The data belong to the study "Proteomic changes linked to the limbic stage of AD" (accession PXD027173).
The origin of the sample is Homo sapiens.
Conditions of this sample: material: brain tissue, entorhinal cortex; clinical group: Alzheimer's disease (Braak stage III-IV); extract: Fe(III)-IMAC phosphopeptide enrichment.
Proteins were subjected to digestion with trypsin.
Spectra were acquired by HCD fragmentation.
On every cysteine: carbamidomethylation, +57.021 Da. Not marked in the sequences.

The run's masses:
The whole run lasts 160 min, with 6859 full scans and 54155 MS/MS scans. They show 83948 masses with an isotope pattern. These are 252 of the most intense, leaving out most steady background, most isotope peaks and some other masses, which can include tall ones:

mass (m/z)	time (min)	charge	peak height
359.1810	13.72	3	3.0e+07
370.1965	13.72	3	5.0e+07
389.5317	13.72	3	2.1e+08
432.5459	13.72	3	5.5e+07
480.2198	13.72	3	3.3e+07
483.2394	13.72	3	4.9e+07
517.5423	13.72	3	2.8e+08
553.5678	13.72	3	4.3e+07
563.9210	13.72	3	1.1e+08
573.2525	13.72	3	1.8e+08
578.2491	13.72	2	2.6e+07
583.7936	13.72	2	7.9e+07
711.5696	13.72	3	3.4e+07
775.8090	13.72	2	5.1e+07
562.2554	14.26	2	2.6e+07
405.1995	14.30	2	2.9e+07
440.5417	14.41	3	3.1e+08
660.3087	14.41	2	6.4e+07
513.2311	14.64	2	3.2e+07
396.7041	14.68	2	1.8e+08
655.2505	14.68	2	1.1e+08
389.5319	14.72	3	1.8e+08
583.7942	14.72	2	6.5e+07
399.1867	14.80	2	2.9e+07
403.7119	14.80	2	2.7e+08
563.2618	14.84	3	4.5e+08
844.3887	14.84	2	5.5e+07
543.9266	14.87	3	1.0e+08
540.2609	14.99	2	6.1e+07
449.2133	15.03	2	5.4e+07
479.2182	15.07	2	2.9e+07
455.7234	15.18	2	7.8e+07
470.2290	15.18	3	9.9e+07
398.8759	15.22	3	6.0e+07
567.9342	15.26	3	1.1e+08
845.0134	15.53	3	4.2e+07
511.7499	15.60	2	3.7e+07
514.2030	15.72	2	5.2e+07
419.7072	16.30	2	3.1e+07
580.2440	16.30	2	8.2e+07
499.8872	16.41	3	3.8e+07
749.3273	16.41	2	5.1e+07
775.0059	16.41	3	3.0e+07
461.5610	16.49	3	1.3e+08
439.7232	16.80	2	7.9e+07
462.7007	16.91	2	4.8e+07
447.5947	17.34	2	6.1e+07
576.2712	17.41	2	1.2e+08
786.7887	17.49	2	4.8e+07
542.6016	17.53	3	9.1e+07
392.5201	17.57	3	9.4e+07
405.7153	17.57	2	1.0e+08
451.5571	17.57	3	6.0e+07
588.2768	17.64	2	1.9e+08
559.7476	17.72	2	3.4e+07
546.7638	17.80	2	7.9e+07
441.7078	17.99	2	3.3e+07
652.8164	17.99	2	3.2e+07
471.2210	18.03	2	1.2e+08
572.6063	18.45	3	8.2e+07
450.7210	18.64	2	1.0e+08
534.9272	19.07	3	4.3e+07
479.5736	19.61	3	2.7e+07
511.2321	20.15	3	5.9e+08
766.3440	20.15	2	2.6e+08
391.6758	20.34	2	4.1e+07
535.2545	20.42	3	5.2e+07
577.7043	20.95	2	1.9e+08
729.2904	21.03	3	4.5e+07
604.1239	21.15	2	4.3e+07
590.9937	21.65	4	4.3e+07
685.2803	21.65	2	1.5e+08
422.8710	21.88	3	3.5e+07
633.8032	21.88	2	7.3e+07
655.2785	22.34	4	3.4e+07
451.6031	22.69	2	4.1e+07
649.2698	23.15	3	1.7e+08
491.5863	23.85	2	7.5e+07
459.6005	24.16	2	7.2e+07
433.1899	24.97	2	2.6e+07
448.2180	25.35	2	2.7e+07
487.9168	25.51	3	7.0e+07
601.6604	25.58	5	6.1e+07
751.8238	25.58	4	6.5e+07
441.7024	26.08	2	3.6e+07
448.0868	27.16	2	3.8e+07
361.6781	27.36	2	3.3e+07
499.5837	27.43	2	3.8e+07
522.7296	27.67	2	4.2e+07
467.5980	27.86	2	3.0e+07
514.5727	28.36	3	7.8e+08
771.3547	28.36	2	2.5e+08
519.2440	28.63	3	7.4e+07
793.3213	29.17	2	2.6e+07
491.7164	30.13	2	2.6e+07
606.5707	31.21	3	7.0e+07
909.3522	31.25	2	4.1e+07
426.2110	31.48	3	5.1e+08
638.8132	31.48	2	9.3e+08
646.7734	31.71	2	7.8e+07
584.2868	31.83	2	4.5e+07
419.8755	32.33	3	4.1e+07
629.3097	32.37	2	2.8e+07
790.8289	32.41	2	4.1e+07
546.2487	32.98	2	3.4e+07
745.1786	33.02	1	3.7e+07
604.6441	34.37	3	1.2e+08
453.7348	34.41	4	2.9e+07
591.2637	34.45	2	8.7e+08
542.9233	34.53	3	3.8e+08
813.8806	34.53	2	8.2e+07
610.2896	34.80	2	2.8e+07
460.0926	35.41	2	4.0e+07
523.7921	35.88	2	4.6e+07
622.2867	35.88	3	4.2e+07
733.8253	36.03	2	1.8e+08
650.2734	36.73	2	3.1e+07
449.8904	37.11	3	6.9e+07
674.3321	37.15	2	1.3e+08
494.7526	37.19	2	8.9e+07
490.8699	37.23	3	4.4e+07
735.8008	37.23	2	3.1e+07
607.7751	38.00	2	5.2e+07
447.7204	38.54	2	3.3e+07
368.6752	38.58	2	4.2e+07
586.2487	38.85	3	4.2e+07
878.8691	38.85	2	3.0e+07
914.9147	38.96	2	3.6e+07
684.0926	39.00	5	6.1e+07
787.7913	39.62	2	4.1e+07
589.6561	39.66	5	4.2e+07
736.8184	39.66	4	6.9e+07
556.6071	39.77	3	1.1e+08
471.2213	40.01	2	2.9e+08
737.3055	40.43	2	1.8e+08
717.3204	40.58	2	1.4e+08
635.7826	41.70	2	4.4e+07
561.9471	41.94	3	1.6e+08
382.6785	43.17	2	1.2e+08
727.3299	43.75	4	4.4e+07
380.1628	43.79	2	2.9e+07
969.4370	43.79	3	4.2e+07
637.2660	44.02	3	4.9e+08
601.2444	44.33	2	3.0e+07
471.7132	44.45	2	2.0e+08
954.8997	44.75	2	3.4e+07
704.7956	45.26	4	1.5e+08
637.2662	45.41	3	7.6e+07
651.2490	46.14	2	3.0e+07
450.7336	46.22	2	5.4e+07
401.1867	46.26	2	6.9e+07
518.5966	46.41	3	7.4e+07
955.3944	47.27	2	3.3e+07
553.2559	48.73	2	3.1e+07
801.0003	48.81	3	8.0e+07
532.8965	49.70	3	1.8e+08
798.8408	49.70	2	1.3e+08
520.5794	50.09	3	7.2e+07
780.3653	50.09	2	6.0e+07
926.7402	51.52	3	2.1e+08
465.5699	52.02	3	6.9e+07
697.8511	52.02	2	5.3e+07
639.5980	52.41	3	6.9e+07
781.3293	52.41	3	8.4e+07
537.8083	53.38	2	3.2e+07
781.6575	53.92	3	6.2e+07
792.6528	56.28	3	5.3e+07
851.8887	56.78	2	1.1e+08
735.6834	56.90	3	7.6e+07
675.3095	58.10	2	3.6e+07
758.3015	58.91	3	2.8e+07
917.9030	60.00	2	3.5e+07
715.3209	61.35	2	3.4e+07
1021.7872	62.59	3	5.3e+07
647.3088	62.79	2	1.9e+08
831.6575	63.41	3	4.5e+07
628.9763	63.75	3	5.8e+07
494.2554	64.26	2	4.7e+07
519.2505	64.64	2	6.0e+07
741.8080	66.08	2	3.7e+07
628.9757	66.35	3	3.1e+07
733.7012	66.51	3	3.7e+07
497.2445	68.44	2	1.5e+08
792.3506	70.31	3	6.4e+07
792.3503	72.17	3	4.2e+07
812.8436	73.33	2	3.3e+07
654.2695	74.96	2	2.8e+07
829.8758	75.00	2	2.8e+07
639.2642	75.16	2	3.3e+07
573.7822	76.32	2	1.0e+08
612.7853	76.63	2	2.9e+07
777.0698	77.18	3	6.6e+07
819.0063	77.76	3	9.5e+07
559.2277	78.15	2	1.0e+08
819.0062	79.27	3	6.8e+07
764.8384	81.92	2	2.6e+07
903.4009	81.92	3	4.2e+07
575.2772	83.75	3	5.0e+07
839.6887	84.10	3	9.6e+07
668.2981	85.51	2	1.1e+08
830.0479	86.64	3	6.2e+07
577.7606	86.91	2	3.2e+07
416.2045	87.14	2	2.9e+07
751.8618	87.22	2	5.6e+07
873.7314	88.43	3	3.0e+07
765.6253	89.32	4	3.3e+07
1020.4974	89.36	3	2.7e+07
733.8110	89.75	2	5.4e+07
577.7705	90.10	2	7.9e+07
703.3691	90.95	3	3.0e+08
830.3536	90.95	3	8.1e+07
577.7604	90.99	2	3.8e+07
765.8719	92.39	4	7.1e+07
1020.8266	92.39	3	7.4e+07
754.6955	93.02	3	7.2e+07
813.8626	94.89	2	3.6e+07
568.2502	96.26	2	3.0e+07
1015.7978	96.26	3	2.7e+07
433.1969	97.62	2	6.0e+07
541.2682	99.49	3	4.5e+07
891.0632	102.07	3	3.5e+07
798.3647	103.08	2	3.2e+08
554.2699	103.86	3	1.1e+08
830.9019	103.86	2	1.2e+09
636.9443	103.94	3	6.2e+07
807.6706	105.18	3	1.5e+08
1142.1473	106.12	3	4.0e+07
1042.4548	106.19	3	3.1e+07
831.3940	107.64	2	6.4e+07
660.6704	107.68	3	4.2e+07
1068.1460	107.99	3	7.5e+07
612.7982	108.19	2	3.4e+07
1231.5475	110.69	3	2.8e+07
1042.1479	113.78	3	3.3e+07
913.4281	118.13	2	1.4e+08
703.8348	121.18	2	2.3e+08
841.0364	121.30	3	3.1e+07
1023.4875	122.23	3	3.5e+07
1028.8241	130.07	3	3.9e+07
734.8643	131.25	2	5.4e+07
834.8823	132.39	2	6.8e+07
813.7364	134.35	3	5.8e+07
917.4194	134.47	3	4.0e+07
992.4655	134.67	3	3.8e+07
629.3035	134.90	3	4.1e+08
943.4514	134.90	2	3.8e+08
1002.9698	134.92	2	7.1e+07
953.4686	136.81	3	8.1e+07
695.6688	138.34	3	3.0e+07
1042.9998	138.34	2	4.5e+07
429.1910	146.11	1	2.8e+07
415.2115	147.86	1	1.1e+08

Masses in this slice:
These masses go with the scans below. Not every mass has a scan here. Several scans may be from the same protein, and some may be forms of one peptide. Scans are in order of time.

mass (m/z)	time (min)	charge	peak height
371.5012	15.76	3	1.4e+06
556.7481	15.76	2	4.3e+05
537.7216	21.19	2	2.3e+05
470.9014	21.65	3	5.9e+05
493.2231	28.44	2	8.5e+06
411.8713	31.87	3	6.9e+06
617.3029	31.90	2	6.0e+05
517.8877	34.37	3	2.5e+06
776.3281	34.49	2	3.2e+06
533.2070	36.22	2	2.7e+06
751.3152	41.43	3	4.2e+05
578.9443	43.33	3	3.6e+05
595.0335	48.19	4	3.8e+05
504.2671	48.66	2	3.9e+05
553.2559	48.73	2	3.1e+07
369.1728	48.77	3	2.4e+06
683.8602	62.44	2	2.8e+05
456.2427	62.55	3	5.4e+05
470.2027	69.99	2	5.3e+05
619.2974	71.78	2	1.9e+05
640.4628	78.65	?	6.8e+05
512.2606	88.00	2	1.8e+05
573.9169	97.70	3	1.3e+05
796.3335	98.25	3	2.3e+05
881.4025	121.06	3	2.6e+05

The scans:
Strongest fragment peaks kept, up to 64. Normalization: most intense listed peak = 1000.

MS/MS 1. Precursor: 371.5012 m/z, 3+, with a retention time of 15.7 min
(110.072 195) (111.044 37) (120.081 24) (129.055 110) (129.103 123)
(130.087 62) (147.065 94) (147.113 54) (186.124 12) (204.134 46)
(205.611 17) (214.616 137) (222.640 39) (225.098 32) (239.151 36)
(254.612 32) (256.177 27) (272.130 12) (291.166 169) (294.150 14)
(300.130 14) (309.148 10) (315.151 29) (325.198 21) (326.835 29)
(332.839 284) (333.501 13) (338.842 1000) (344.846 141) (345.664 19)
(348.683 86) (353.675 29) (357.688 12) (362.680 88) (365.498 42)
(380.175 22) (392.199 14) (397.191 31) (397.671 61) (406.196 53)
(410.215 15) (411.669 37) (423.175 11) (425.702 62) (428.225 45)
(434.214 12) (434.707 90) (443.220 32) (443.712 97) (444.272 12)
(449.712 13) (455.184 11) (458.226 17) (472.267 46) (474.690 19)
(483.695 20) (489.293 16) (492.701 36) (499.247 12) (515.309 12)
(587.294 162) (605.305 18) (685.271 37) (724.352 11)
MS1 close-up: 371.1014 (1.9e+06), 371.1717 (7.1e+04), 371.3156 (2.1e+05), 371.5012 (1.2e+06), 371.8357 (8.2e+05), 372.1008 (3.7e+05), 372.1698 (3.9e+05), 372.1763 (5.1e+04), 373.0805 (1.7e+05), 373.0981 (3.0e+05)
ID: VRS[Phospho]FDHSGK
How sure: 0.99
From: 4'-phosphopantetheine phosphatase (PANK4, Q9NVE7)
Interpreted peaks: 338.842 (prec-H3PO4^3), 110.072 (immonium H), 291.166 (y3), 587.294 (b5-H3PO4), 214.616 (y4^2), 129.103 (y1-H2O), 434.707 (b8-H3PO4^2), 362.680 (b6-H3PO4^2), 130.087 (y1-NH3), 147.113 (y1), 406.196 (b7-H3PO4^2), 204.134 (y2), 472.267 (b4-H3PO4), 428.225 (y4), 365.498 (prec-H2O^3), 411.669 (b6^2), 685.271 (b5), 239.151 (b2-NH3), 225.098 (internal HS), 256.177 (b2), 120.081 (immonium F), 380.175 (y7-H3PO4^2), 325.198 (b3-H3PO4), 483.695 (b8^2), 474.690 (b8-H2O^2), 345.664 (y6^2), 205.611 (y4-H2O^2), 458.226 (y8-H3PO4^2), 410.215 (y4-H2O), 294.150 (b5-H3PO4^2), 272.130 (y5^2), 186.124 (y2-H2O), 455.184 (b7^2), 423.175 (b3), 724.352 (b6-H3PO4)

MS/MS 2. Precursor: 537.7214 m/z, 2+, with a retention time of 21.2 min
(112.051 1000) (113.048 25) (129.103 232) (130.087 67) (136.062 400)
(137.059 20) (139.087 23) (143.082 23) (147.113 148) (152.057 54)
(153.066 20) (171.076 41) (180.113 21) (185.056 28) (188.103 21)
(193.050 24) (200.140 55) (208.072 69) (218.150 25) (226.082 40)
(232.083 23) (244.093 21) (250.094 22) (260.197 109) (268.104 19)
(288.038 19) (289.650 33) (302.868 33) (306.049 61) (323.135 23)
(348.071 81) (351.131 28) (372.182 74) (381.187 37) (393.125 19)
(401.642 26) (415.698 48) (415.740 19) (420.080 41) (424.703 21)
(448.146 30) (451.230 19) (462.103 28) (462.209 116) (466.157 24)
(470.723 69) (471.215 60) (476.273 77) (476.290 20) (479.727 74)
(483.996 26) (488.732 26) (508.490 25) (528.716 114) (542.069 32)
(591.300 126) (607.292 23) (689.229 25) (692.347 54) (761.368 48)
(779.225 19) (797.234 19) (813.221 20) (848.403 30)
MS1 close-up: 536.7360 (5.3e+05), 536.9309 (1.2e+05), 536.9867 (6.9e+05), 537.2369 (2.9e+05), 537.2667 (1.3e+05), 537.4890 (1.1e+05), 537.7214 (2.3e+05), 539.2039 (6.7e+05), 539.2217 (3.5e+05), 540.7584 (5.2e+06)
ID: QSS[Phospho]TDSELK
How sure: 0.85
Lower-ranked matches: QS[Phospho]STDSELK, probability 0.10
Localization is not certain.
From: R3H domain-containing protein 2 (R3HDM2, Q9Y2K5)
Interpreted peaks for the first candidate: 129.103 (y1-H2O), 147.113 (y1), 591.300 (y5), 528.716 (prec-H2O^2), 260.197 (y2), 476.273 (y4), 130.087 (y1-NH3), 692.347 (y6), 761.368 (y7-H3PO4), 381.187 (y7-H3PO4^2), 848.403 (y8-H3PO4), 488.732 (prec-H3PO4^2), 188.103 (a2), 424.703 (y8-H3PO4^2), 797.234 (b7-H2O)

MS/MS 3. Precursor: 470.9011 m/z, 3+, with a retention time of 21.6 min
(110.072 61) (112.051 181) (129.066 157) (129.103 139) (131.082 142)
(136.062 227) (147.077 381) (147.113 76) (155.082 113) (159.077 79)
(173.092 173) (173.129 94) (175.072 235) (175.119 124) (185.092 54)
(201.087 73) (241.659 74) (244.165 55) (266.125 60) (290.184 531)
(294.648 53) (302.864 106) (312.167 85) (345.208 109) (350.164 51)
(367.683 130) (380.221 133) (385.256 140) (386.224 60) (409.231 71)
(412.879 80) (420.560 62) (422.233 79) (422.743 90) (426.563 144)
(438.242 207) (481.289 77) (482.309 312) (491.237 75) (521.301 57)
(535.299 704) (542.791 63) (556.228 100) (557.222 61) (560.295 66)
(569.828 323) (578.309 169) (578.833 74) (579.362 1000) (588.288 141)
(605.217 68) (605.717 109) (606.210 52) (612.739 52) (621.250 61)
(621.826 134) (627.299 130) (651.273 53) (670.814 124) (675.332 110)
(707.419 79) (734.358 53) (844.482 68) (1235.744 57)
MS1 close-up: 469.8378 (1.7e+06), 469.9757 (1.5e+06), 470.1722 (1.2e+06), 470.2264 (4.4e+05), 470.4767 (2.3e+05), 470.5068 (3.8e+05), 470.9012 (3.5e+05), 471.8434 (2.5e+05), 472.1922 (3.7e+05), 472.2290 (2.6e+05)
ID: SSPS[Phospho]KHQPPPIR
How sure: 0.98
From: Dihydropyrimidinase-related protein 1 (CRMP1, Q14194)
Interpreted peaks: 579.362 (y5), 290.184 (y5^2), 147.077 (a2), 569.828 (y10-H3PO4^2), 482.309 (y4), 175.072 (b2), 438.242 (prec-H3PO4^3), 385.256 (y3), 367.683 (b7-H3PO4^2), 175.119 (y1), 422.743 (y7^2), 412.879 (y10^3), 707.419 (y6), 241.659 (y4^2), 844.482 (y7), 110.072 (immonium H), 266.125 (internal HQ), 521.301 (y9-H3PO4^2), 185.092 (internal SP), 734.358 (b7-H3PO4)

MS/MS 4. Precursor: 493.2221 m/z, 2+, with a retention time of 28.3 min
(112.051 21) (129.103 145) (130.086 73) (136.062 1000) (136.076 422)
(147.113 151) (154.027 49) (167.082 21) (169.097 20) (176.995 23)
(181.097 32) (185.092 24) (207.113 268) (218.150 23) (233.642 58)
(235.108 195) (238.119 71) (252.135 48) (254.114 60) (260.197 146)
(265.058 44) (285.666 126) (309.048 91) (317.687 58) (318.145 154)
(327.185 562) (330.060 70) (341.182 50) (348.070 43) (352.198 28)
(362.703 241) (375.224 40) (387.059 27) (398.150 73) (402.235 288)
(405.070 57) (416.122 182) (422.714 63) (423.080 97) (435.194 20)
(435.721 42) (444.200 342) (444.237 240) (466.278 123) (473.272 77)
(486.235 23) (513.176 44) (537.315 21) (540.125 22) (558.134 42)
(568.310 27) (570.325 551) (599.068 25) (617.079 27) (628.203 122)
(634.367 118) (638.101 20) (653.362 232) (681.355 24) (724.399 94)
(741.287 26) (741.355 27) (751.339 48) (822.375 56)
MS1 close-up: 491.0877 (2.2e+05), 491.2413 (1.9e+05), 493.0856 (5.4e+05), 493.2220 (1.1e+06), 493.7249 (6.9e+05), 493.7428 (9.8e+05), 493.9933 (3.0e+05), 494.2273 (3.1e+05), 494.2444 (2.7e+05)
ID: YAT[Phospho]PAPSAK
How sure: 0.99
From: Dihydropyrimidinase-related protein 1 (CRMP1, Q14194)
Interpreted peaks: 327.185 (y7-H3PO4^2), 570.325 (y6), 136.076 (immonium Y), 402.235 (y4), 207.113 (a2), 362.703 (y8-H3PO4^2), 444.237 (prec-H3PO4^2), 653.362 (y7-H3PO4), 235.108 (b2), 416.122 (b3), 318.145 (b3-H3PO4), 147.113 (y1), 129.103 (y1-H2O), 285.666 (y6^2), 724.399 (y8-H3PO4), 473.272 (y5), 130.086 (y1-NH3), 822.375 (y8), 751.339 (y7), 513.176 (b4), 741.355 (b8-H3PO4), 185.092 (internal PS), 218.150 (y2), 486.235 (b5-H3PO4), 167.082 (internal PS-H2O), 169.097 (internal PA)

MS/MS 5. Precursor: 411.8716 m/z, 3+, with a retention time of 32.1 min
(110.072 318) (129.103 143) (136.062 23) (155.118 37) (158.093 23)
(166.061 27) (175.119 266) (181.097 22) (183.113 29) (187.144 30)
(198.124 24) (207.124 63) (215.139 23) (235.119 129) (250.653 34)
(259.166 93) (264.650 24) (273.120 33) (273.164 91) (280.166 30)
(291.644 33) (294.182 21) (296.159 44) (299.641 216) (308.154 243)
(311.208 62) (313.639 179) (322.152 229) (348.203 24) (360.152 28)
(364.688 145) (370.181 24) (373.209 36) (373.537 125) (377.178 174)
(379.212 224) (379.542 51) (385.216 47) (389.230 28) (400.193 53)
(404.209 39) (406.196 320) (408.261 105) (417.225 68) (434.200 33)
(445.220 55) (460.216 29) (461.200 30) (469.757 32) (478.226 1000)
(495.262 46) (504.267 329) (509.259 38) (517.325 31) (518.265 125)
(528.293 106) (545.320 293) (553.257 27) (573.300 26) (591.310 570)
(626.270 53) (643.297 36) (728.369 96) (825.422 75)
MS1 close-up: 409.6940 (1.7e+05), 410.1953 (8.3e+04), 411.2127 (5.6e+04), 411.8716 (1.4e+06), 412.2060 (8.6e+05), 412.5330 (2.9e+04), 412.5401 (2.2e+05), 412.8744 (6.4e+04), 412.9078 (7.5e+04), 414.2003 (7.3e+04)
ID: KS[Phospho]IPHITSDR
How sure: 0.99
From: Dihydropyrimidinase-related protein 1 (CRMP1, Q14194)
Interpreted peaks: 478.226 (y4), 591.310 (y5), 504.267 (y9-H3PO4^2), 406.196 (prec-NH3^3), 110.072 (immonium H), 545.320 (b5-H3PO4), 175.119 (y1), 322.152 (b5^2), 379.212 (prec-H3PO4^3), 313.639 (b5-NH3^2), 377.178 (y3), 364.688 (y6^2), 235.119 (internal PH), 408.261 (b4-H3PO4), 728.369 (y6), 273.164 (b5-H3PO4^2), 825.422 (y7), 207.124 (internal PH-CO), 311.208 (b3-H3PO4), 626.270 (b5-NH3), 296.159 (y5^2), 404.209 (y7-H2O^2), 643.297 (b5), 273.120 (y2-NH3), 469.757 (y8^2), 187.144 (internal IT-CO), 461.200 (y4-NH3), 460.216 (y4-H2O), 360.152 (y3-NH3), 553.257 (y9^2), 573.300 (y5-H2O), 198.124 (b2-H3PO4), 370.181 (b6-NH3^2), 348.203 (internal IPH), 215.139 (internal IT), 158.093 (y1-NH3)

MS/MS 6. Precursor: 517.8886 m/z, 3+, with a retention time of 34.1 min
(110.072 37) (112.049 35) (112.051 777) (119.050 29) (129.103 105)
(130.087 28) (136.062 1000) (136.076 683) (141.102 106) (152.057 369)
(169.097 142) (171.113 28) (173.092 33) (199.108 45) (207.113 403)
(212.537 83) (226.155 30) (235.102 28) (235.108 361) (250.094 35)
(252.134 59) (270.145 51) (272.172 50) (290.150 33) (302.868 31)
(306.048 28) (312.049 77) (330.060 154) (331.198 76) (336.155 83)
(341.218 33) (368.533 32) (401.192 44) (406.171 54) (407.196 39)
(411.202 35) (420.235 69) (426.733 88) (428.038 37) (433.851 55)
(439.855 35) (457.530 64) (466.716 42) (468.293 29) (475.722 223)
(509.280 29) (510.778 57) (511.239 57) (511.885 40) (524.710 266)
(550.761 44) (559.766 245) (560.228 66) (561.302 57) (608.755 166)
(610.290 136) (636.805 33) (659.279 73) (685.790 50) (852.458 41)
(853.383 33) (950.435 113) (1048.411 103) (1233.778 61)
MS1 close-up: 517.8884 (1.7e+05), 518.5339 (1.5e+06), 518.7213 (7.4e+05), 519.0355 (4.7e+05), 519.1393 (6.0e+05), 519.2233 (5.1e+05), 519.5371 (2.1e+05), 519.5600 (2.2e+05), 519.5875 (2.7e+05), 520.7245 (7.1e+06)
ID: YATPAPSAKS[Phospho]S[Phospho]PSK
How sure: 0.55
Lower-ranked matches: YATPAPS[Phospho]AKSS[Phospho]PSK, probability 0.25; YATPAPS[Phospho]AKS[Phospho]SPSK, probability 0.10
Localization is not certain.
From: Dihydropyrimidinase-related protein 1 (CRMP1, Q14194)
Interpreted peaks for the first candidate: 136.076 (immonium Y), 207.113 (a2), 235.108 (b2), 524.710 (y9^2), 559.766 (y11-H3PO4^2), 475.722 (y9-H3PO4^2), 608.755 (y11^2), 169.097 (internal PA), 610.290 (y12-H3PO4^2), 950.435 (y9-H3PO4), 141.102 (internal PA-CO), 129.103 (y1-H2O), 1048.411 (y9), 336.155 (b3), 331.198 (y3), 659.279 (y12^2), 560.228 (y10^2), 252.134 (internal ATP-H2O), 511.239 (y10-H3PO4^2), 406.171 (y11^3), 270.145 (internal ATP), 685.790 (y13-H2O^2), 199.108 (internal TP), 511.885 (prec-H2O^3), 439.855 (y12^3), 173.092 (internal AT), 853.383 (y8-H3PO4), 171.113 (internal TP-CO), 130.087 (y1-NH3)

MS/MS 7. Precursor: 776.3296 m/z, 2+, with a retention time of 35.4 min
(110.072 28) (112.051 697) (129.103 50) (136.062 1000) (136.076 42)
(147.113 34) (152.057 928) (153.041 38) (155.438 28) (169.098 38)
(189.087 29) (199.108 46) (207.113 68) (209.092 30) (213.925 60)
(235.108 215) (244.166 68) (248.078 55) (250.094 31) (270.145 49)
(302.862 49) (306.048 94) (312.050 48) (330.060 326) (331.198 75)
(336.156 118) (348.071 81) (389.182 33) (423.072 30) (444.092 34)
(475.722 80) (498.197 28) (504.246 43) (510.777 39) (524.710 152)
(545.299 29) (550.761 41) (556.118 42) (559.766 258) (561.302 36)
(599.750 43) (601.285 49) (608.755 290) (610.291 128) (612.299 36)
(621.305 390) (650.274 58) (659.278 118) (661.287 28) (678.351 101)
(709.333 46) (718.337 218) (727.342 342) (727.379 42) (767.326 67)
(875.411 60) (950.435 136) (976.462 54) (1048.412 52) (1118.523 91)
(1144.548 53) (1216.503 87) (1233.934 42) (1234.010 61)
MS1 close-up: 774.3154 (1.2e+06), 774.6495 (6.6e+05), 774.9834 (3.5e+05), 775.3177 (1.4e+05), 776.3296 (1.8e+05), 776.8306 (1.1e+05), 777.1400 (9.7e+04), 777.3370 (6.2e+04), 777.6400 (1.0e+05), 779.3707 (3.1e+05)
ID: YATPAPSAKS[Phospho]S[Phospho]PSK
How sure: 0.40
Lower-ranked matches: YATPAPS[Phospho]AKSS[Phospho]PSK, probability 0.40
Localization is not certain.
From: Dihydropyrimidinase-related protein 1 (CRMP1, Q14194)
Interpreted peaks for the first candidate: 727.342 (prec-H3PO4^2), 608.755 (y11^2), 559.766 (y11-H3PO4^2), 235.108 (b2), 524.710 (y9^2), 950.435 (y9-H3PO4), 610.291 (y12-H3PO4^2), 336.156 (b3), 659.278 (y12^2), 1118.523 (y11-H3PO4), 1216.503 (y11), 475.722 (y9-H3PO4^2), 331.198 (y3), 207.113 (a2), 767.326 (prec-H2O^2), 650.274 (y12-H2O^2), 1048.412 (y9), 129.103 (y1-H2O), 270.145 (internal ATP), 504.246 (b5), 599.750 (y11-H2O^2), 136.076 (immonium Y), 147.113 (y1), 498.197 (y4)

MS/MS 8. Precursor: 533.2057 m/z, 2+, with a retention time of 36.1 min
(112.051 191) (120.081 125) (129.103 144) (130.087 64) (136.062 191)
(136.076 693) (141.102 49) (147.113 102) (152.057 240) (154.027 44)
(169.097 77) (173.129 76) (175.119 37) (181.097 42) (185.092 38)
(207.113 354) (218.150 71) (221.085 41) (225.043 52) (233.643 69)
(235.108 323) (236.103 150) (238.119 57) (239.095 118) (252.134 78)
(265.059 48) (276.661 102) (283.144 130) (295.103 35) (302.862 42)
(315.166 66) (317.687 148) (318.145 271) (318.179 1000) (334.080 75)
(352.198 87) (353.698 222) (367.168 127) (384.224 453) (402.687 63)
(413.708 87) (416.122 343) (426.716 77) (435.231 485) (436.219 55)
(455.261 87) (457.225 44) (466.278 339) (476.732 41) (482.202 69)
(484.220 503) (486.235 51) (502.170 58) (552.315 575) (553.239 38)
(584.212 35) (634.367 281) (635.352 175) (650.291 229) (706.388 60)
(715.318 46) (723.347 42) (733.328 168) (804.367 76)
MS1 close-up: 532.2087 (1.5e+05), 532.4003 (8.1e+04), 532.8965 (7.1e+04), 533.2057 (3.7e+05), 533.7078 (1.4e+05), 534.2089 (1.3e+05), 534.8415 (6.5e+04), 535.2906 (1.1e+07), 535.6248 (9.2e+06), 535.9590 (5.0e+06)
Relative to scan 4, this peptide measures about 79.97 Da heavier. The peaks in common include scan 4's b2, b3, y1 and y2. Moved by the same mass: scan 4's y4 to 482.202, y5 to 553.239, y6 to 650.291.
ID: YAT[Phospho]PAPS[Phospho]AK
How sure: 0.99
From: Dihydropyrimidinase-related protein 1 (CRMP1, Q14194)
Interpreted peaks: 136.076 (immonium Y), 552.315 (y6-H3PO4), 484.220 (prec-H3PO4^2), 384.224 (y4-H3PO4), 207.113 (a2), 416.122 (b3), 235.108 (b2), 318.145 (b3-H3PO4), 650.291 (y6), 733.328 (y7-H3PO4), 129.103 (y1-H2O), 367.168 (y7-H3PO4^2), 147.113 (y1), 276.661 (y6-H3PO4^2), 455.261 (y5-H3PO4), 169.097 (internal PA), 804.367 (y8-H3PO4), 218.150 (y2), 482.202 (y4), 130.087 (y1-NH3), 402.687 (y8-H3PO4^2), 486.235 (b5-H3PO4), 141.102 (internal PA-CO), 265.059 (internal PS[Phospho]), 553.239 (y5), 584.212 (b5)

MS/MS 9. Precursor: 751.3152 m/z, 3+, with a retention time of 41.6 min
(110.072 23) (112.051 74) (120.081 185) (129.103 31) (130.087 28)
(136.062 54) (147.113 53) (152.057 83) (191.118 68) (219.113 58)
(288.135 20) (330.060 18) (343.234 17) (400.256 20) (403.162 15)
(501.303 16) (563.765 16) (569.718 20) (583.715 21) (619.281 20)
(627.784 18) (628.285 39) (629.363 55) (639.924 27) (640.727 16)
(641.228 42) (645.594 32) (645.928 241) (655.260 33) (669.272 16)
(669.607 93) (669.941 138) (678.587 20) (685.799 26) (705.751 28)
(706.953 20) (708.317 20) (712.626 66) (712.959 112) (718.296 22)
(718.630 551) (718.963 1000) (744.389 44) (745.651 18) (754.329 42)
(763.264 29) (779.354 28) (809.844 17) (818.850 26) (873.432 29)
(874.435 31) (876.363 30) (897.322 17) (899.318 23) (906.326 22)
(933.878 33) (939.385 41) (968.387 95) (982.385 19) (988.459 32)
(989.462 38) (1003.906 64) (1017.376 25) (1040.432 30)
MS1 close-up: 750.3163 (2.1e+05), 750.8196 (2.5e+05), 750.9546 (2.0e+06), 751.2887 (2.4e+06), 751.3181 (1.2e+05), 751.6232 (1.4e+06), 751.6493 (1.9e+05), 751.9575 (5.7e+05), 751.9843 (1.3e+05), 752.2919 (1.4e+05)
ID: TRKS[Phospho]PSSDSWTCADTSTER
How sure: 0.20
Lower-ranked matches: TRKSPSSDS[Phospho]WTCADTSTER, probability 0.15; T[Phospho]RKSPSSDSWTCADTSTER, probability 0.10; TRKSPSS[Phospho]DSWTCADTSTER, probability 0.05
Localization is not certain.
From: ADP-ribosylation factor GTPase-activating protein 1 (ARFGAP1, Q8N6T3), if the peptide is right
Interpreted peaks for the first candidate: 939.385 (b8), 1040.432 (y9), 779.354 (y7), 708.317 (y6), 745.651 (prec-NH3^3)

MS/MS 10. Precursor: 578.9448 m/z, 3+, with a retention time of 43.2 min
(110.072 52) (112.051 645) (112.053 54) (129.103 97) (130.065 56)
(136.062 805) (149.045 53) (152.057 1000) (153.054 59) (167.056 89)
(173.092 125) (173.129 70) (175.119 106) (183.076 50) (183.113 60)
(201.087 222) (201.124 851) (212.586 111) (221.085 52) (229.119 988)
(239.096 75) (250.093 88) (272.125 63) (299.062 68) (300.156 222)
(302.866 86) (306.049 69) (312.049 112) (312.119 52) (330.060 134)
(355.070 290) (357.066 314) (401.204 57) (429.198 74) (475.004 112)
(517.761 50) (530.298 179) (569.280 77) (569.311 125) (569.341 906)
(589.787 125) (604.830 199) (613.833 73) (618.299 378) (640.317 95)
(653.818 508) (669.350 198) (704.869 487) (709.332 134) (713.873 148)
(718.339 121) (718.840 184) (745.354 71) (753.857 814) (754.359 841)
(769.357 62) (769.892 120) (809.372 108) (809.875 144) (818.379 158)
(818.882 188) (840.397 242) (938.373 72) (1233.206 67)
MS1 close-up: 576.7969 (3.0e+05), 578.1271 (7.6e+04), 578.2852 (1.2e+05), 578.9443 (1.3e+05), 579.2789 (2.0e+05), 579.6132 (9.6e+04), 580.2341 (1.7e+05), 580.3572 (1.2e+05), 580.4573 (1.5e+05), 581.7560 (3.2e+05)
ID: VEAEAGGSGART[Phospho]PPLSR
How sure: 0.95
From: TSC22 domain family protein 4 (TSC22D4, Q9Y3Q8)
Interpreted peaks: 229.119 (b2), 569.341 (y5), 201.124 (a2), 754.359 (y15^2 isotope), 753.857 (y15^2), 653.818 (y13^2), 704.869 (y15-H3PO4^2), 618.299 (y12^2), 300.156 (b3), 201.087 (internal EA), 604.830 (y13-H3PO4^2), 669.350 (y14-H3PO4^2), 818.882 (y16^2 isotope), 718.840 (y14^2 isotope), 818.379 (y16^2), 809.875 (y16-H2O^2 isotope), 709.332 (y14-H2O^2), 173.092 (internal EA-CO), 569.311 (y12-H3PO4^2), 589.787 (y11^2), 718.339 (y14^2), 809.372 (y16-H2O^2), 175.119 (y1), 429.198 (b4), 272.125 (internal AEA), 401.204 (a4), 517.761 (y9^2), 183.076 (internal EA-H2O)

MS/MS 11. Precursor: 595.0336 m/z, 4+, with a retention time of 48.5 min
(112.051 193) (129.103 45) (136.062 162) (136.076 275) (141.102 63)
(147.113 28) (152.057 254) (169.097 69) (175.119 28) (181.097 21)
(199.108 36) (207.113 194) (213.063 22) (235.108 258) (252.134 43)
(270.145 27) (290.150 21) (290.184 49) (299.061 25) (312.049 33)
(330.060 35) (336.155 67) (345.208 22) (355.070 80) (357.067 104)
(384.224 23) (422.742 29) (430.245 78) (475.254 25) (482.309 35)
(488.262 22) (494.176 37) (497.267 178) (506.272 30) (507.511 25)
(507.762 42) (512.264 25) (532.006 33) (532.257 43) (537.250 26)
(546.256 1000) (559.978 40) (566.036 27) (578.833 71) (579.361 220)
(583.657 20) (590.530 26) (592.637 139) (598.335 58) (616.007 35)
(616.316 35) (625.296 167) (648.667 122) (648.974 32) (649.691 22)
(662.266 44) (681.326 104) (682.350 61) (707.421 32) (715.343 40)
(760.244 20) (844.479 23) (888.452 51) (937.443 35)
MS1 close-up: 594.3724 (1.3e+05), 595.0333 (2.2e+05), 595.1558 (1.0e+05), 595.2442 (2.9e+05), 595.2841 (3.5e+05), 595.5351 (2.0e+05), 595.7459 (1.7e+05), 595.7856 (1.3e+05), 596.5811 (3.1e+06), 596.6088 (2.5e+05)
ID: YATPAPSAKS[Phospho]S[Phospho]PSKHQPPPIR
How sure: 0.45
Lower-ranked matches: YATPAPS[Phospho]AKSS[Phospho]PSKHQPPPIR, probability 0.35; YATPAPS[Phospho]AKS[Phospho]SPSKHQPPPIR, probability 0.10
Localization is not certain.
From: Dihydropyrimidinase-related protein 1 (CRMP1, Q14194)
Interpreted peaks for the first candidate: 136.076 (immonium Y), 235.108 (b2), 579.361 (y5), 207.113 (a2), 625.296 (y16^3), 681.326 (y18^3), 578.833 (y10^2), 336.155 (b3), 888.452 (y16-H3PO4^2), 290.184 (y5^2), 252.134 (internal ATP-H2O), 937.443 (y16^2), 482.309 (y4), 648.974 (y17^3), 707.421 (y6), 422.742 (y7^2), 175.119 (y1), 270.145 (internal ATP), 590.530 (prec-H2O^4), 844.479 (y7), 384.224 (internal PSAK)

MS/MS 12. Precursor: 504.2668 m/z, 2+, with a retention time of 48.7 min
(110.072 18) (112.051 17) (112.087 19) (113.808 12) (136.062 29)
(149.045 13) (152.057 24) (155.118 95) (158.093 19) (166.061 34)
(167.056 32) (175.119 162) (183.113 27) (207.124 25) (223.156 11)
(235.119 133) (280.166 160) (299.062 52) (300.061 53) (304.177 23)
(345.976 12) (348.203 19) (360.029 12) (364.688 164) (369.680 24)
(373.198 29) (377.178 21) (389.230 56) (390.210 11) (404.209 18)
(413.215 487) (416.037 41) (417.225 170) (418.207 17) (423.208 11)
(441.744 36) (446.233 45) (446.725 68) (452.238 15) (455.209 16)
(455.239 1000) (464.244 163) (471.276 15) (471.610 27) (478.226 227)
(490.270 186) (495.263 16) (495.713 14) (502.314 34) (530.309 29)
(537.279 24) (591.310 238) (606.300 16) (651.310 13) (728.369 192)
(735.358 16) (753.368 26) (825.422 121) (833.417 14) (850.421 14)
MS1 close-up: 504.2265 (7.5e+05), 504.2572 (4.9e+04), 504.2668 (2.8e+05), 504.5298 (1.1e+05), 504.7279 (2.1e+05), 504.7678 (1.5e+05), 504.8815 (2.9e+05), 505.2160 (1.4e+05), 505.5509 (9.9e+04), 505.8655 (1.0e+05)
Compared with scan 5, the neutral mass is about 226.07 Da lighter. Recurring here: scan 5's y1, y3, y4, y5, y6, y6^2 and y7. Moved by the same mass: that scan's b5 to 417.225 (b4 here).
ID: S[Dehydrated]IPHITSDR
How sure: 0.90
From: Dihydropyrimidinase-related protein 1 (CRMP1, Q14194)
Interpreted peaks: 413.215 (y7^2), 591.310 (y5), 478.226 (y4), 728.369 (y6), 417.225 (b4), 364.688 (y6^2), 175.119 (y1), 280.166 (b3), 235.119 (internal PH), 825.422 (y7), 155.118 (a2), 389.230 (a4), 502.314 (a5), 530.309 (b5), 183.113 (b2), 207.124 (internal PH-CO), 377.178 (y3), 348.203 (internal IPH), 158.093 (y1-NH3), 112.087 (immonium R-NH3), 404.209 (y7-H2O^2), 110.072 (immonium H), 495.263 (prec-H2O^2), 833.417 (b8), 651.310 (internal PHITSD)

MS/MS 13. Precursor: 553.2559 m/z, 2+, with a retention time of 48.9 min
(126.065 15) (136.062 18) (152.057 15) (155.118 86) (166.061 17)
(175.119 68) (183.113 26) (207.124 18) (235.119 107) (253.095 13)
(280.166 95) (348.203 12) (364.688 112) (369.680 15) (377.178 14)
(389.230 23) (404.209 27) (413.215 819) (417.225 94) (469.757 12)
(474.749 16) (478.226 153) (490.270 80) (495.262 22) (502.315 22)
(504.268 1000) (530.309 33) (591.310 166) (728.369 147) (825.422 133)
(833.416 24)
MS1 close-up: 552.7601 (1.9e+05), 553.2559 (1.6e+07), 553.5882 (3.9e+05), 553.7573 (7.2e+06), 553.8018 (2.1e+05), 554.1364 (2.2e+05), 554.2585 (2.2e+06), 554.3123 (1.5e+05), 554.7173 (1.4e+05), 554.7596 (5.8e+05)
Against scan 5, the neutral mass is about 128.10 Da lighter. Recurring here: scan 5's y1, y3, y4, y5, y6, y6^2, y7 and y8^2.
ID: S[Phospho]IPHITSDR
How sure: 0.99
From: Dihydropyrimidinase-related protein 1 (CRMP1, Q14194)
Interpreted peaks: 504.268 (prec-H3PO4^2), 413.215 (y7^2), 591.310 (y5), 478.226 (y4), 728.369 (y6), 825.422 (y7), 364.688 (y6^2), 235.119 (internal PH), 280.166 (b3-H3PO4), 417.225 (b4-H3PO4), 175.119 (y1), 530.309 (b5-H3PO4), 404.209 (y7-H2O^2), 183.113 (b2-H3PO4), 833.416 (b8-H3PO4), 207.124 (internal PH-CO), 377.178 (y3), 253.095 (a2), 348.203 (internal IPH), 469.757 (y8^2)

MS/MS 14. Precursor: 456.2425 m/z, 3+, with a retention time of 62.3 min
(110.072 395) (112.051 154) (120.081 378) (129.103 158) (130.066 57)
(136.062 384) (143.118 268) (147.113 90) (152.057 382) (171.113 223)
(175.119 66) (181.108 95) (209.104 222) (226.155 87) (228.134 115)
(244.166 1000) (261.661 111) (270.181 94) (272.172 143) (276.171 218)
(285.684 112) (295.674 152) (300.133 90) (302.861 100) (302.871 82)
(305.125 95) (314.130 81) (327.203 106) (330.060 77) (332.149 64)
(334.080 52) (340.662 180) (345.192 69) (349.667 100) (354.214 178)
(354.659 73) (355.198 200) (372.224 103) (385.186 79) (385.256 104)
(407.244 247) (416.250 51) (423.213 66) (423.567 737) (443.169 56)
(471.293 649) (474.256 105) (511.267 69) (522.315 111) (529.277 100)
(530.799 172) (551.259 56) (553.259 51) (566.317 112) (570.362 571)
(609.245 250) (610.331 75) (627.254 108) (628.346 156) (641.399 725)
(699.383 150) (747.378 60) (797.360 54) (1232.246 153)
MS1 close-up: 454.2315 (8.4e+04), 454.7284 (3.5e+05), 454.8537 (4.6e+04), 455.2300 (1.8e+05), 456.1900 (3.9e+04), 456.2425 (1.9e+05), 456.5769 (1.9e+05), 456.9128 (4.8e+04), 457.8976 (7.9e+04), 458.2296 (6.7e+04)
ID: FKS[Phospho]PSVAVVQPK
How sure: 0.99
From: Electrogenic aspartate/glutamate antiporter SLC25A12, mitochondrial (SLC25A12, O75746)
Interpreted peaks: 244.166 (y2), 641.399 (y6), 471.293 (y4), 570.362 (y5), 120.081 (immonium F), 143.118 (internal VA-CO), 609.245 (b5-H2O), 171.113 (internal VA), 276.171 (b2), 355.198 (y3-NH3), 354.214 (y3-H2O), 129.103 (y1-H2O), 628.346 (b6-H3PO4), 699.383 (b7-H3PO4), 228.134 (internal VQ), 285.684 (y5^2), 627.254 (b5), 327.203 (internal VVQ), 372.224 (y3), 529.277 (b5-H3PO4), 305.125 (b5-H2O^2), 270.181 (internal VAV), 147.113 (y1), 226.155 (y2-H2O), 314.130 (b5^2), 610.331 (y11^2), 354.659 (b6-H2O^2), 345.192 (b3-H3PO4), 443.169 (b3), 797.360 (b7)

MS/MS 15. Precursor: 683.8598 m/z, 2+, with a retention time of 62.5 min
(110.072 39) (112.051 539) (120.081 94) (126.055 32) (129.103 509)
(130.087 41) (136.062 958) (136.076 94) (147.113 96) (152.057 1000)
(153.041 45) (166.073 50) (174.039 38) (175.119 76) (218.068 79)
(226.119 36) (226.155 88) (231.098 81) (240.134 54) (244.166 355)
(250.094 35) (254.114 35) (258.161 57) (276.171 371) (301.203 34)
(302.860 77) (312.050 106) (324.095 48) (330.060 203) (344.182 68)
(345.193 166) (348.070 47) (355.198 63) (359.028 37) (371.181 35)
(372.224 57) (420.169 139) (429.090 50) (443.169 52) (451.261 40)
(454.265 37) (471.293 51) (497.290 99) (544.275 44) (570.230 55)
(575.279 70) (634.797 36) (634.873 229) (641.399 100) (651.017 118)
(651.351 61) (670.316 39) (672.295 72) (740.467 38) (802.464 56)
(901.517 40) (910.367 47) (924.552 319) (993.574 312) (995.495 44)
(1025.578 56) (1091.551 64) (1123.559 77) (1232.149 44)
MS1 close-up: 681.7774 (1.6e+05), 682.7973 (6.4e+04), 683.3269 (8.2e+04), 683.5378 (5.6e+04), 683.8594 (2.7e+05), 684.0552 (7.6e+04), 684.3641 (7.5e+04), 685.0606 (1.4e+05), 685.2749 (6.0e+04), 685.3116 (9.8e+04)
Same neutral mass as scan 14, at another charge and at about the same time. Recurring here: scan 14's b2, b3, y1, y2, y3, y4 and y6.
ID: FKS[Phospho]PSVAVVQPK
How sure: 0.99
From: Electrogenic aspartate/glutamate antiporter SLC25A12, mitochondrial (SLC25A12, O75746)
Interpreted peaks: 129.103 (y1-H2O), 276.171 (b2), 244.166 (y2), 924.552 (y9), 993.574 (y10-H3PO4), 634.873 (prec-H3PO4^2), 345.193 (b3-H3PO4), 641.399 (y6), 497.290 (y10-H3PO4^2), 147.113 (y1), 120.081 (immonium F), 226.155 (y2-H2O), 1123.559 (b10), 1091.551 (y10), 355.198 (y3-NH3), 258.161 (b2-H2O), 372.224 (y3), 1025.578 (b10-H3PO4), 443.169 (b3), 471.293 (y4), 995.495 (b9), 130.087 (y1-NH3), 740.467 (y7), 454.265 (y4-NH3)

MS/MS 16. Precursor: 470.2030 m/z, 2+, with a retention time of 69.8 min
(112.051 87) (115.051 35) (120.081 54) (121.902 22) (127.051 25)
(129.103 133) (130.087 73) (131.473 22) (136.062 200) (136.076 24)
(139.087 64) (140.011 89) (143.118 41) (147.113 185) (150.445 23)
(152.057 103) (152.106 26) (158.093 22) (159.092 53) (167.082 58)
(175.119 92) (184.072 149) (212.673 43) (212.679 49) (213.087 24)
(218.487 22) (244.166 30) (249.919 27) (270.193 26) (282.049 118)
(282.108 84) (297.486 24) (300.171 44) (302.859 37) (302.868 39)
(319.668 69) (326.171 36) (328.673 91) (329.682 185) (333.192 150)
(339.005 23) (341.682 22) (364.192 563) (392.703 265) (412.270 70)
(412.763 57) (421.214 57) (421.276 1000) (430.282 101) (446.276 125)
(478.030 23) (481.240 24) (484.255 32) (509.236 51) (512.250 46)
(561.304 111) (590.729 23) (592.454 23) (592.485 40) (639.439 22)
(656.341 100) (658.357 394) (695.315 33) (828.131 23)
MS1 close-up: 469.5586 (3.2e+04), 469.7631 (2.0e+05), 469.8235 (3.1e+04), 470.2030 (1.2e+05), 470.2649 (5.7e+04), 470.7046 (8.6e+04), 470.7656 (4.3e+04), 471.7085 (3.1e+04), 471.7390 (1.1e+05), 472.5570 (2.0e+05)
ID: GGS[Phospho]PDLWK
How sure: 0.99
From: Chromosome alignment-maintaining phosphoprotein 1 (CHAMP1, Q96JM3)
Interpreted peaks: 364.192 (y6-H3PO4^2), 658.357 (y5), 392.703 (y7-H3PO4^2), 147.113 (y1), 329.682 (y5^2), 333.192 (y2), 184.072 (b3-H3PO4), 129.103 (y1-H2O), 446.276 (y3), 282.049 (b3), 561.304 (y4), 130.087 (y1-NH3), 421.214 (prec-H3PO4^2), 159.092 (immonium W), 509.236 (b6-H3PO4), 512.250 (internal PDLW), 300.171 (internal LW), 326.171 (internal PDL), 115.051 (b2), 695.315 (b7-H3PO4), 213.087 (internal PD)

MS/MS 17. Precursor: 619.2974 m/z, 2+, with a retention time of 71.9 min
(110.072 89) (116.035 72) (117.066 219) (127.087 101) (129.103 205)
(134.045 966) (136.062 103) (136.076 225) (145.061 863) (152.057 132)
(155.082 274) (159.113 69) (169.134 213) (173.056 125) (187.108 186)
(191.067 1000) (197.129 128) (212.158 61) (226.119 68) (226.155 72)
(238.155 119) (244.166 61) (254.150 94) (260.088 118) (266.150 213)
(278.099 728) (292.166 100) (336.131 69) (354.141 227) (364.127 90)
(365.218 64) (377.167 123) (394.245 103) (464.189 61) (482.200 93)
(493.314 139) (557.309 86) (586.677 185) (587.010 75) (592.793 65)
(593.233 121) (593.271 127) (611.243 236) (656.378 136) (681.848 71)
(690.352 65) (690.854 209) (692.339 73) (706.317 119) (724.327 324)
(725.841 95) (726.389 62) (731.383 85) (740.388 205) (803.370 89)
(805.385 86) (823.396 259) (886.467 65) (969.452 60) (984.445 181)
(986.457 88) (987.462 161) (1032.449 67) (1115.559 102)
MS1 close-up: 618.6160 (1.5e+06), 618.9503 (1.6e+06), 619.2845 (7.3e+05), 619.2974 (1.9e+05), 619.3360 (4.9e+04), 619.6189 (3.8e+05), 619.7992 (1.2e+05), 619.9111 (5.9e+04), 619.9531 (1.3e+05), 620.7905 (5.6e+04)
ID: GPVYEVPAT[Phospho]PK
How sure: 0.85
From: Dihydropyrimidinase-related protein 1 (CRMP1, Q14194)
Interpreted peaks: 155.082 (b2), 136.076 (immonium Y), 129.103 (y1-H2O), 984.445 (y8), 593.271 (y5), 127.087 (a2), 254.150 (b3), 803.370 (y7-H2O), 692.339 (y6), 226.155 (a3), 886.467 (y8-H3PO4), 244.166 (y2)

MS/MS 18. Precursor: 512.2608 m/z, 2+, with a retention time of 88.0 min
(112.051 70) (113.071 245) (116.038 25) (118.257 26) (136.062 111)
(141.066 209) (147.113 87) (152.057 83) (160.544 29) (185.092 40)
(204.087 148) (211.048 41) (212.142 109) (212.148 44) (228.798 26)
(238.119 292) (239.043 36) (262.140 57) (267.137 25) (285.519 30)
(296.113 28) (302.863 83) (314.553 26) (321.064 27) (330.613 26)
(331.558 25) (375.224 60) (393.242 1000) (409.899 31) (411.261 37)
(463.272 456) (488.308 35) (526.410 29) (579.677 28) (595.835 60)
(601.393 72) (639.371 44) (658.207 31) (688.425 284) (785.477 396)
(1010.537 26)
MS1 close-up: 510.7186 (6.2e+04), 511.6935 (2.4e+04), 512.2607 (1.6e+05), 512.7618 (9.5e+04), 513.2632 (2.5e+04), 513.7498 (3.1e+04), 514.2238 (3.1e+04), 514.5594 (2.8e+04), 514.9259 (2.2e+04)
ID: S[Phospho]APSLILDK
How sure: 0.99
From: Rho GTPase-activating protein 20 (ARHGAP20, Q9P2F6)
Interpreted peaks: 393.242 (y7^2), 463.272 (prec-H3PO4^2), 785.477 (y7), 238.119 (b3-H3PO4), 688.425 (y6), 141.066 (b2-H3PO4), 147.113 (y1), 601.393 (y5), 375.224 (y3), 262.140 (y2), 639.371 (internal PSLILD), 211.048 (a2), 185.092 (internal PS), 411.261 (internal PSLI), 239.043 (b2), 488.308 (y4)

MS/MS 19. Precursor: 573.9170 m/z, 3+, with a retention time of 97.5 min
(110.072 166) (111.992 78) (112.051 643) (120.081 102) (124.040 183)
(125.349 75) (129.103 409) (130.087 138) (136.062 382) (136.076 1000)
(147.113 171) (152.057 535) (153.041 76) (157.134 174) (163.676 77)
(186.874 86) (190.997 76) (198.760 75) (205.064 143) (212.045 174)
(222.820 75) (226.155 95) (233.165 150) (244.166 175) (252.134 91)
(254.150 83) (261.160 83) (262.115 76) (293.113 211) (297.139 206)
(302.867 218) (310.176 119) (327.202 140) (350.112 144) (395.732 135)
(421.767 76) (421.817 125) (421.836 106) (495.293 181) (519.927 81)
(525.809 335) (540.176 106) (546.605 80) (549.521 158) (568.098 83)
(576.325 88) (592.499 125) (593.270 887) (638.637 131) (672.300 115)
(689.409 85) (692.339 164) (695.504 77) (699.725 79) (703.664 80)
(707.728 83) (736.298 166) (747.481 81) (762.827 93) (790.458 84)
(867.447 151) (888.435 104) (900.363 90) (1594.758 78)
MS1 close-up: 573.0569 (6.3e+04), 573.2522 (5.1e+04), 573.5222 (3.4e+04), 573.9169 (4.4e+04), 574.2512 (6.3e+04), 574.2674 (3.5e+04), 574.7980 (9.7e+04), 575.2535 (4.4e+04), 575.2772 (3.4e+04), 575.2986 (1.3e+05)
Against scan 17, this peptide measures about 482.15 Da heavier. Recurring here: that scan's y2, y5 and y6. Moved by the same mass: scan 17's b3 to 736.298 (b7 here).
ID: GM[Oxidation]YDGPVYEVPAT[Phospho]PK
How sure: 0.99
From: Dihydropyrimidinase-related protein 1 (CRMP1, Q14194)
Interpreted peaks: 136.076 (immonium Y), 593.270 (y5), 129.103 (y1-H2O), 297.139 (y5^2), 495.293 (y5-H3PO4), 244.166 (y2), 147.113 (y1), 736.298 (b7), 692.339 (y6), 350.112 (internal PAT[Phospho]), 205.064 (b2), 327.202 (y3-H3PO4), 130.087 (y1-NH3), 672.300 (b7-CH4SO), 540.176 (b5), 226.155 (y2-H2O), 254.150 (internal GPV)

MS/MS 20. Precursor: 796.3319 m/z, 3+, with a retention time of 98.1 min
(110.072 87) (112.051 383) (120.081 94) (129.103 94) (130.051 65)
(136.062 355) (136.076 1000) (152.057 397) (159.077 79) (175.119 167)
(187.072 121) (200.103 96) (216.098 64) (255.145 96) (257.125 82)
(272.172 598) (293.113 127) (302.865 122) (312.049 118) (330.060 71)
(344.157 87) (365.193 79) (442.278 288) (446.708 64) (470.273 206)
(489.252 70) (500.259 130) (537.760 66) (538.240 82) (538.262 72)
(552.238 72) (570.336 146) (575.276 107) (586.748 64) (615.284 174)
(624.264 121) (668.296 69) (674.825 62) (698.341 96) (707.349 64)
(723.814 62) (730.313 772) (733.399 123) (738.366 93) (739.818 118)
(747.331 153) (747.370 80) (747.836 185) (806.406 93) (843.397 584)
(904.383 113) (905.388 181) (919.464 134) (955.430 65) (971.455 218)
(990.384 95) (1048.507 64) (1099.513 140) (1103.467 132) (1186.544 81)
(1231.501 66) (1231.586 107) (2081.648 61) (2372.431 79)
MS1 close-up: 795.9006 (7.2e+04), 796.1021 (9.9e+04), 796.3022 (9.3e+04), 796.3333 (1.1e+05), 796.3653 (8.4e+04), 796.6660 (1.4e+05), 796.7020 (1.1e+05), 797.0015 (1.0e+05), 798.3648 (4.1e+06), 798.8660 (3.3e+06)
ID: NLHQS[Phospho]NFS[Phospho]LSGAQIDDNNPR
How sure: 0.99
From: Dihydropyrimidinase-related protein 1 (CRMP1, Q14194)
Interpreted peaks: 730.313 (y6), 272.172 (y2), 843.397 (y7), 971.455 (y8), 615.284 (y5), 175.119 (y1), 1099.513 (y10), 1103.467 (b9-H3PO4), 500.259 (y4), 624.264 (b11-H3PO4^2), 255.145 (y2-NH3), 990.384 (b8-H3PO4), 120.081 (immonium F), 110.072 (immonium H), 344.157 (internal SGAQ), 257.125 (internal GAQ), 1186.544 (y11), 365.193 (b3), 552.238 (b9-H3PO4^2), 216.098 (internal SGA), 723.814 (b13-H3PO4^2)

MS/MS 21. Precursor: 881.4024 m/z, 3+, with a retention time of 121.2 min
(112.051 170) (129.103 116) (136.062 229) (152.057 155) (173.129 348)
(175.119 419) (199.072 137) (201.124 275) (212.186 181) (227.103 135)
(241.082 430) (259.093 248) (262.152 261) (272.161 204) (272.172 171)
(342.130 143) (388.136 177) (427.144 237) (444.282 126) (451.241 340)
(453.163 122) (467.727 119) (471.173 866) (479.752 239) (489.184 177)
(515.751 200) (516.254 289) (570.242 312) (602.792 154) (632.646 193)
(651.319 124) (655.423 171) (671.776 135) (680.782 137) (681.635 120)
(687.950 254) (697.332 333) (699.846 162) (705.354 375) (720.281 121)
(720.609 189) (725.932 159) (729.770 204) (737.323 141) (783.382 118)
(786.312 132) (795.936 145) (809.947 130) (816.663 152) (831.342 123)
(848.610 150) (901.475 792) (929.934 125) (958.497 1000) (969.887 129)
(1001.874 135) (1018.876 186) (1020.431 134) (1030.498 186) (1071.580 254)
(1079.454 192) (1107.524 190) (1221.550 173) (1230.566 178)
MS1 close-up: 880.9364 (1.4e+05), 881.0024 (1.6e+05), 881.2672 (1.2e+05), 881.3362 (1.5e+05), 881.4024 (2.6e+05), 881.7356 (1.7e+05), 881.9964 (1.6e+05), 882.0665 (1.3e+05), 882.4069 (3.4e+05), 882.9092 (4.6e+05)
ID: ESFS[Phospho]PEEKEEGELIGPVGTGLDSR
How sure: 0.80
Lower-ranked matches: ES[Phospho]FSPEEKEEGELIGPVGTGLDSR, probability 0.10
Localization is not certain.
From: Protein AHNAK2 (AHNAK2, Q8IVF2)
Interpreted peaks for the first candidate: 958.497 (y10), 901.475 (y9), 175.119 (y1), 705.354 (y7), 451.241 (y9^2), 262.152 (y2), 1071.580 (y11), 479.752 (y10^2), 272.161 (internal TGL), 729.770 (b12^2), 737.323 (b13-H3PO4^2), 680.782 (b12-H3PO4^2), 199.072 (b2-H2O), 786.312 (b13^2)

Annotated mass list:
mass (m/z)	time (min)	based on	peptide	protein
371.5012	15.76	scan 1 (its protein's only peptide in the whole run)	VRS[Phospho]FDHSGK	PANK4 (rests on one peptide)
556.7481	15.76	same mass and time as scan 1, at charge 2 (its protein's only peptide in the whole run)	VRS[Phospho]FDHSGK	PANK4 (rests on one peptide)
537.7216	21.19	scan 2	QSS[Phospho]TDSELK (site uncertain)	R3HDM2
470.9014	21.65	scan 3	SSPS[Phospho]KHQPPPIR	CRMP1
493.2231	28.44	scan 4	YAT[Phospho]PAPSAK	CRMP1
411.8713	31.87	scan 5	KS[Phospho]IPHITSDR	CRMP1
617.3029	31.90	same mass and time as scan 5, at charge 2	KS[Phospho]IPHITSDR	CRMP1
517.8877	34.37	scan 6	YATPAPSAKS[Phospho]S[Phospho]PSK (site uncertain)	CRMP1
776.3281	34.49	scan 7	YATPAPSAKS[Phospho]S[Phospho]PSK (site uncertain)	CRMP1
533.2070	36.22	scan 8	YAT[Phospho]PAPS[Phospho]AK	CRMP1
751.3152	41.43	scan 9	TRKS[Phospho]PSSDSWTCADTSTER (only a guess)	ARFGAP1, if the peptide is right
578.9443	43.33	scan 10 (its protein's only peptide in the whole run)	VEAEAGGSGART[Phospho]PPLSR	TSC22D4 (rests on one peptide)
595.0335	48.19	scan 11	YATPAPSAKS[Phospho]S[Phospho]PSKHQPPPIR (site uncertain)	CRMP1
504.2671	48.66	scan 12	S[Dehydrated]IPHITSDR	CRMP1
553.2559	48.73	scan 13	S[Phospho]IPHITSDR	CRMP1
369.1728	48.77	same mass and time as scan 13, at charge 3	S[Phospho]IPHITSDR	CRMP1
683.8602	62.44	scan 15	FKS[Phospho]PSVAVVQPK	SLC25A12
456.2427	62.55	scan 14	FKS[Phospho]PSVAVVQPK	SLC25A12
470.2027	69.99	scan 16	GGS[Phospho]PDLWK	CHAMP1
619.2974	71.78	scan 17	GPVYEVPAT[Phospho]PK	CRMP1
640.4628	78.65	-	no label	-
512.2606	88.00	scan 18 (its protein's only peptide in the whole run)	S[Phospho]APSLILDK	ARHGAP20 (rests on one peptide)
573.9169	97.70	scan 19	GM[Oxidation]YDGPVYEVPAT[Phospho]PK	CRMP1
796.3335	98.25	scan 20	NLHQS[Phospho]NFS[Phospho]LSGAQIDDNNPR	CRMP1
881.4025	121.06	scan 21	ESFS[Phospho]PEEKEEGELIGPVGTGLDSR (site uncertain)	AHNAK2

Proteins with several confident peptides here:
- Scans 3, 4, 5, 6, 7, 8, 11, 12, 13, 17, 19 and 20: 9 peptides of Dihydropyrimidinase-related protein 1 (CRMP1, Q14194). These scans cover residues 7-16 and 497-552 of its 572 residues.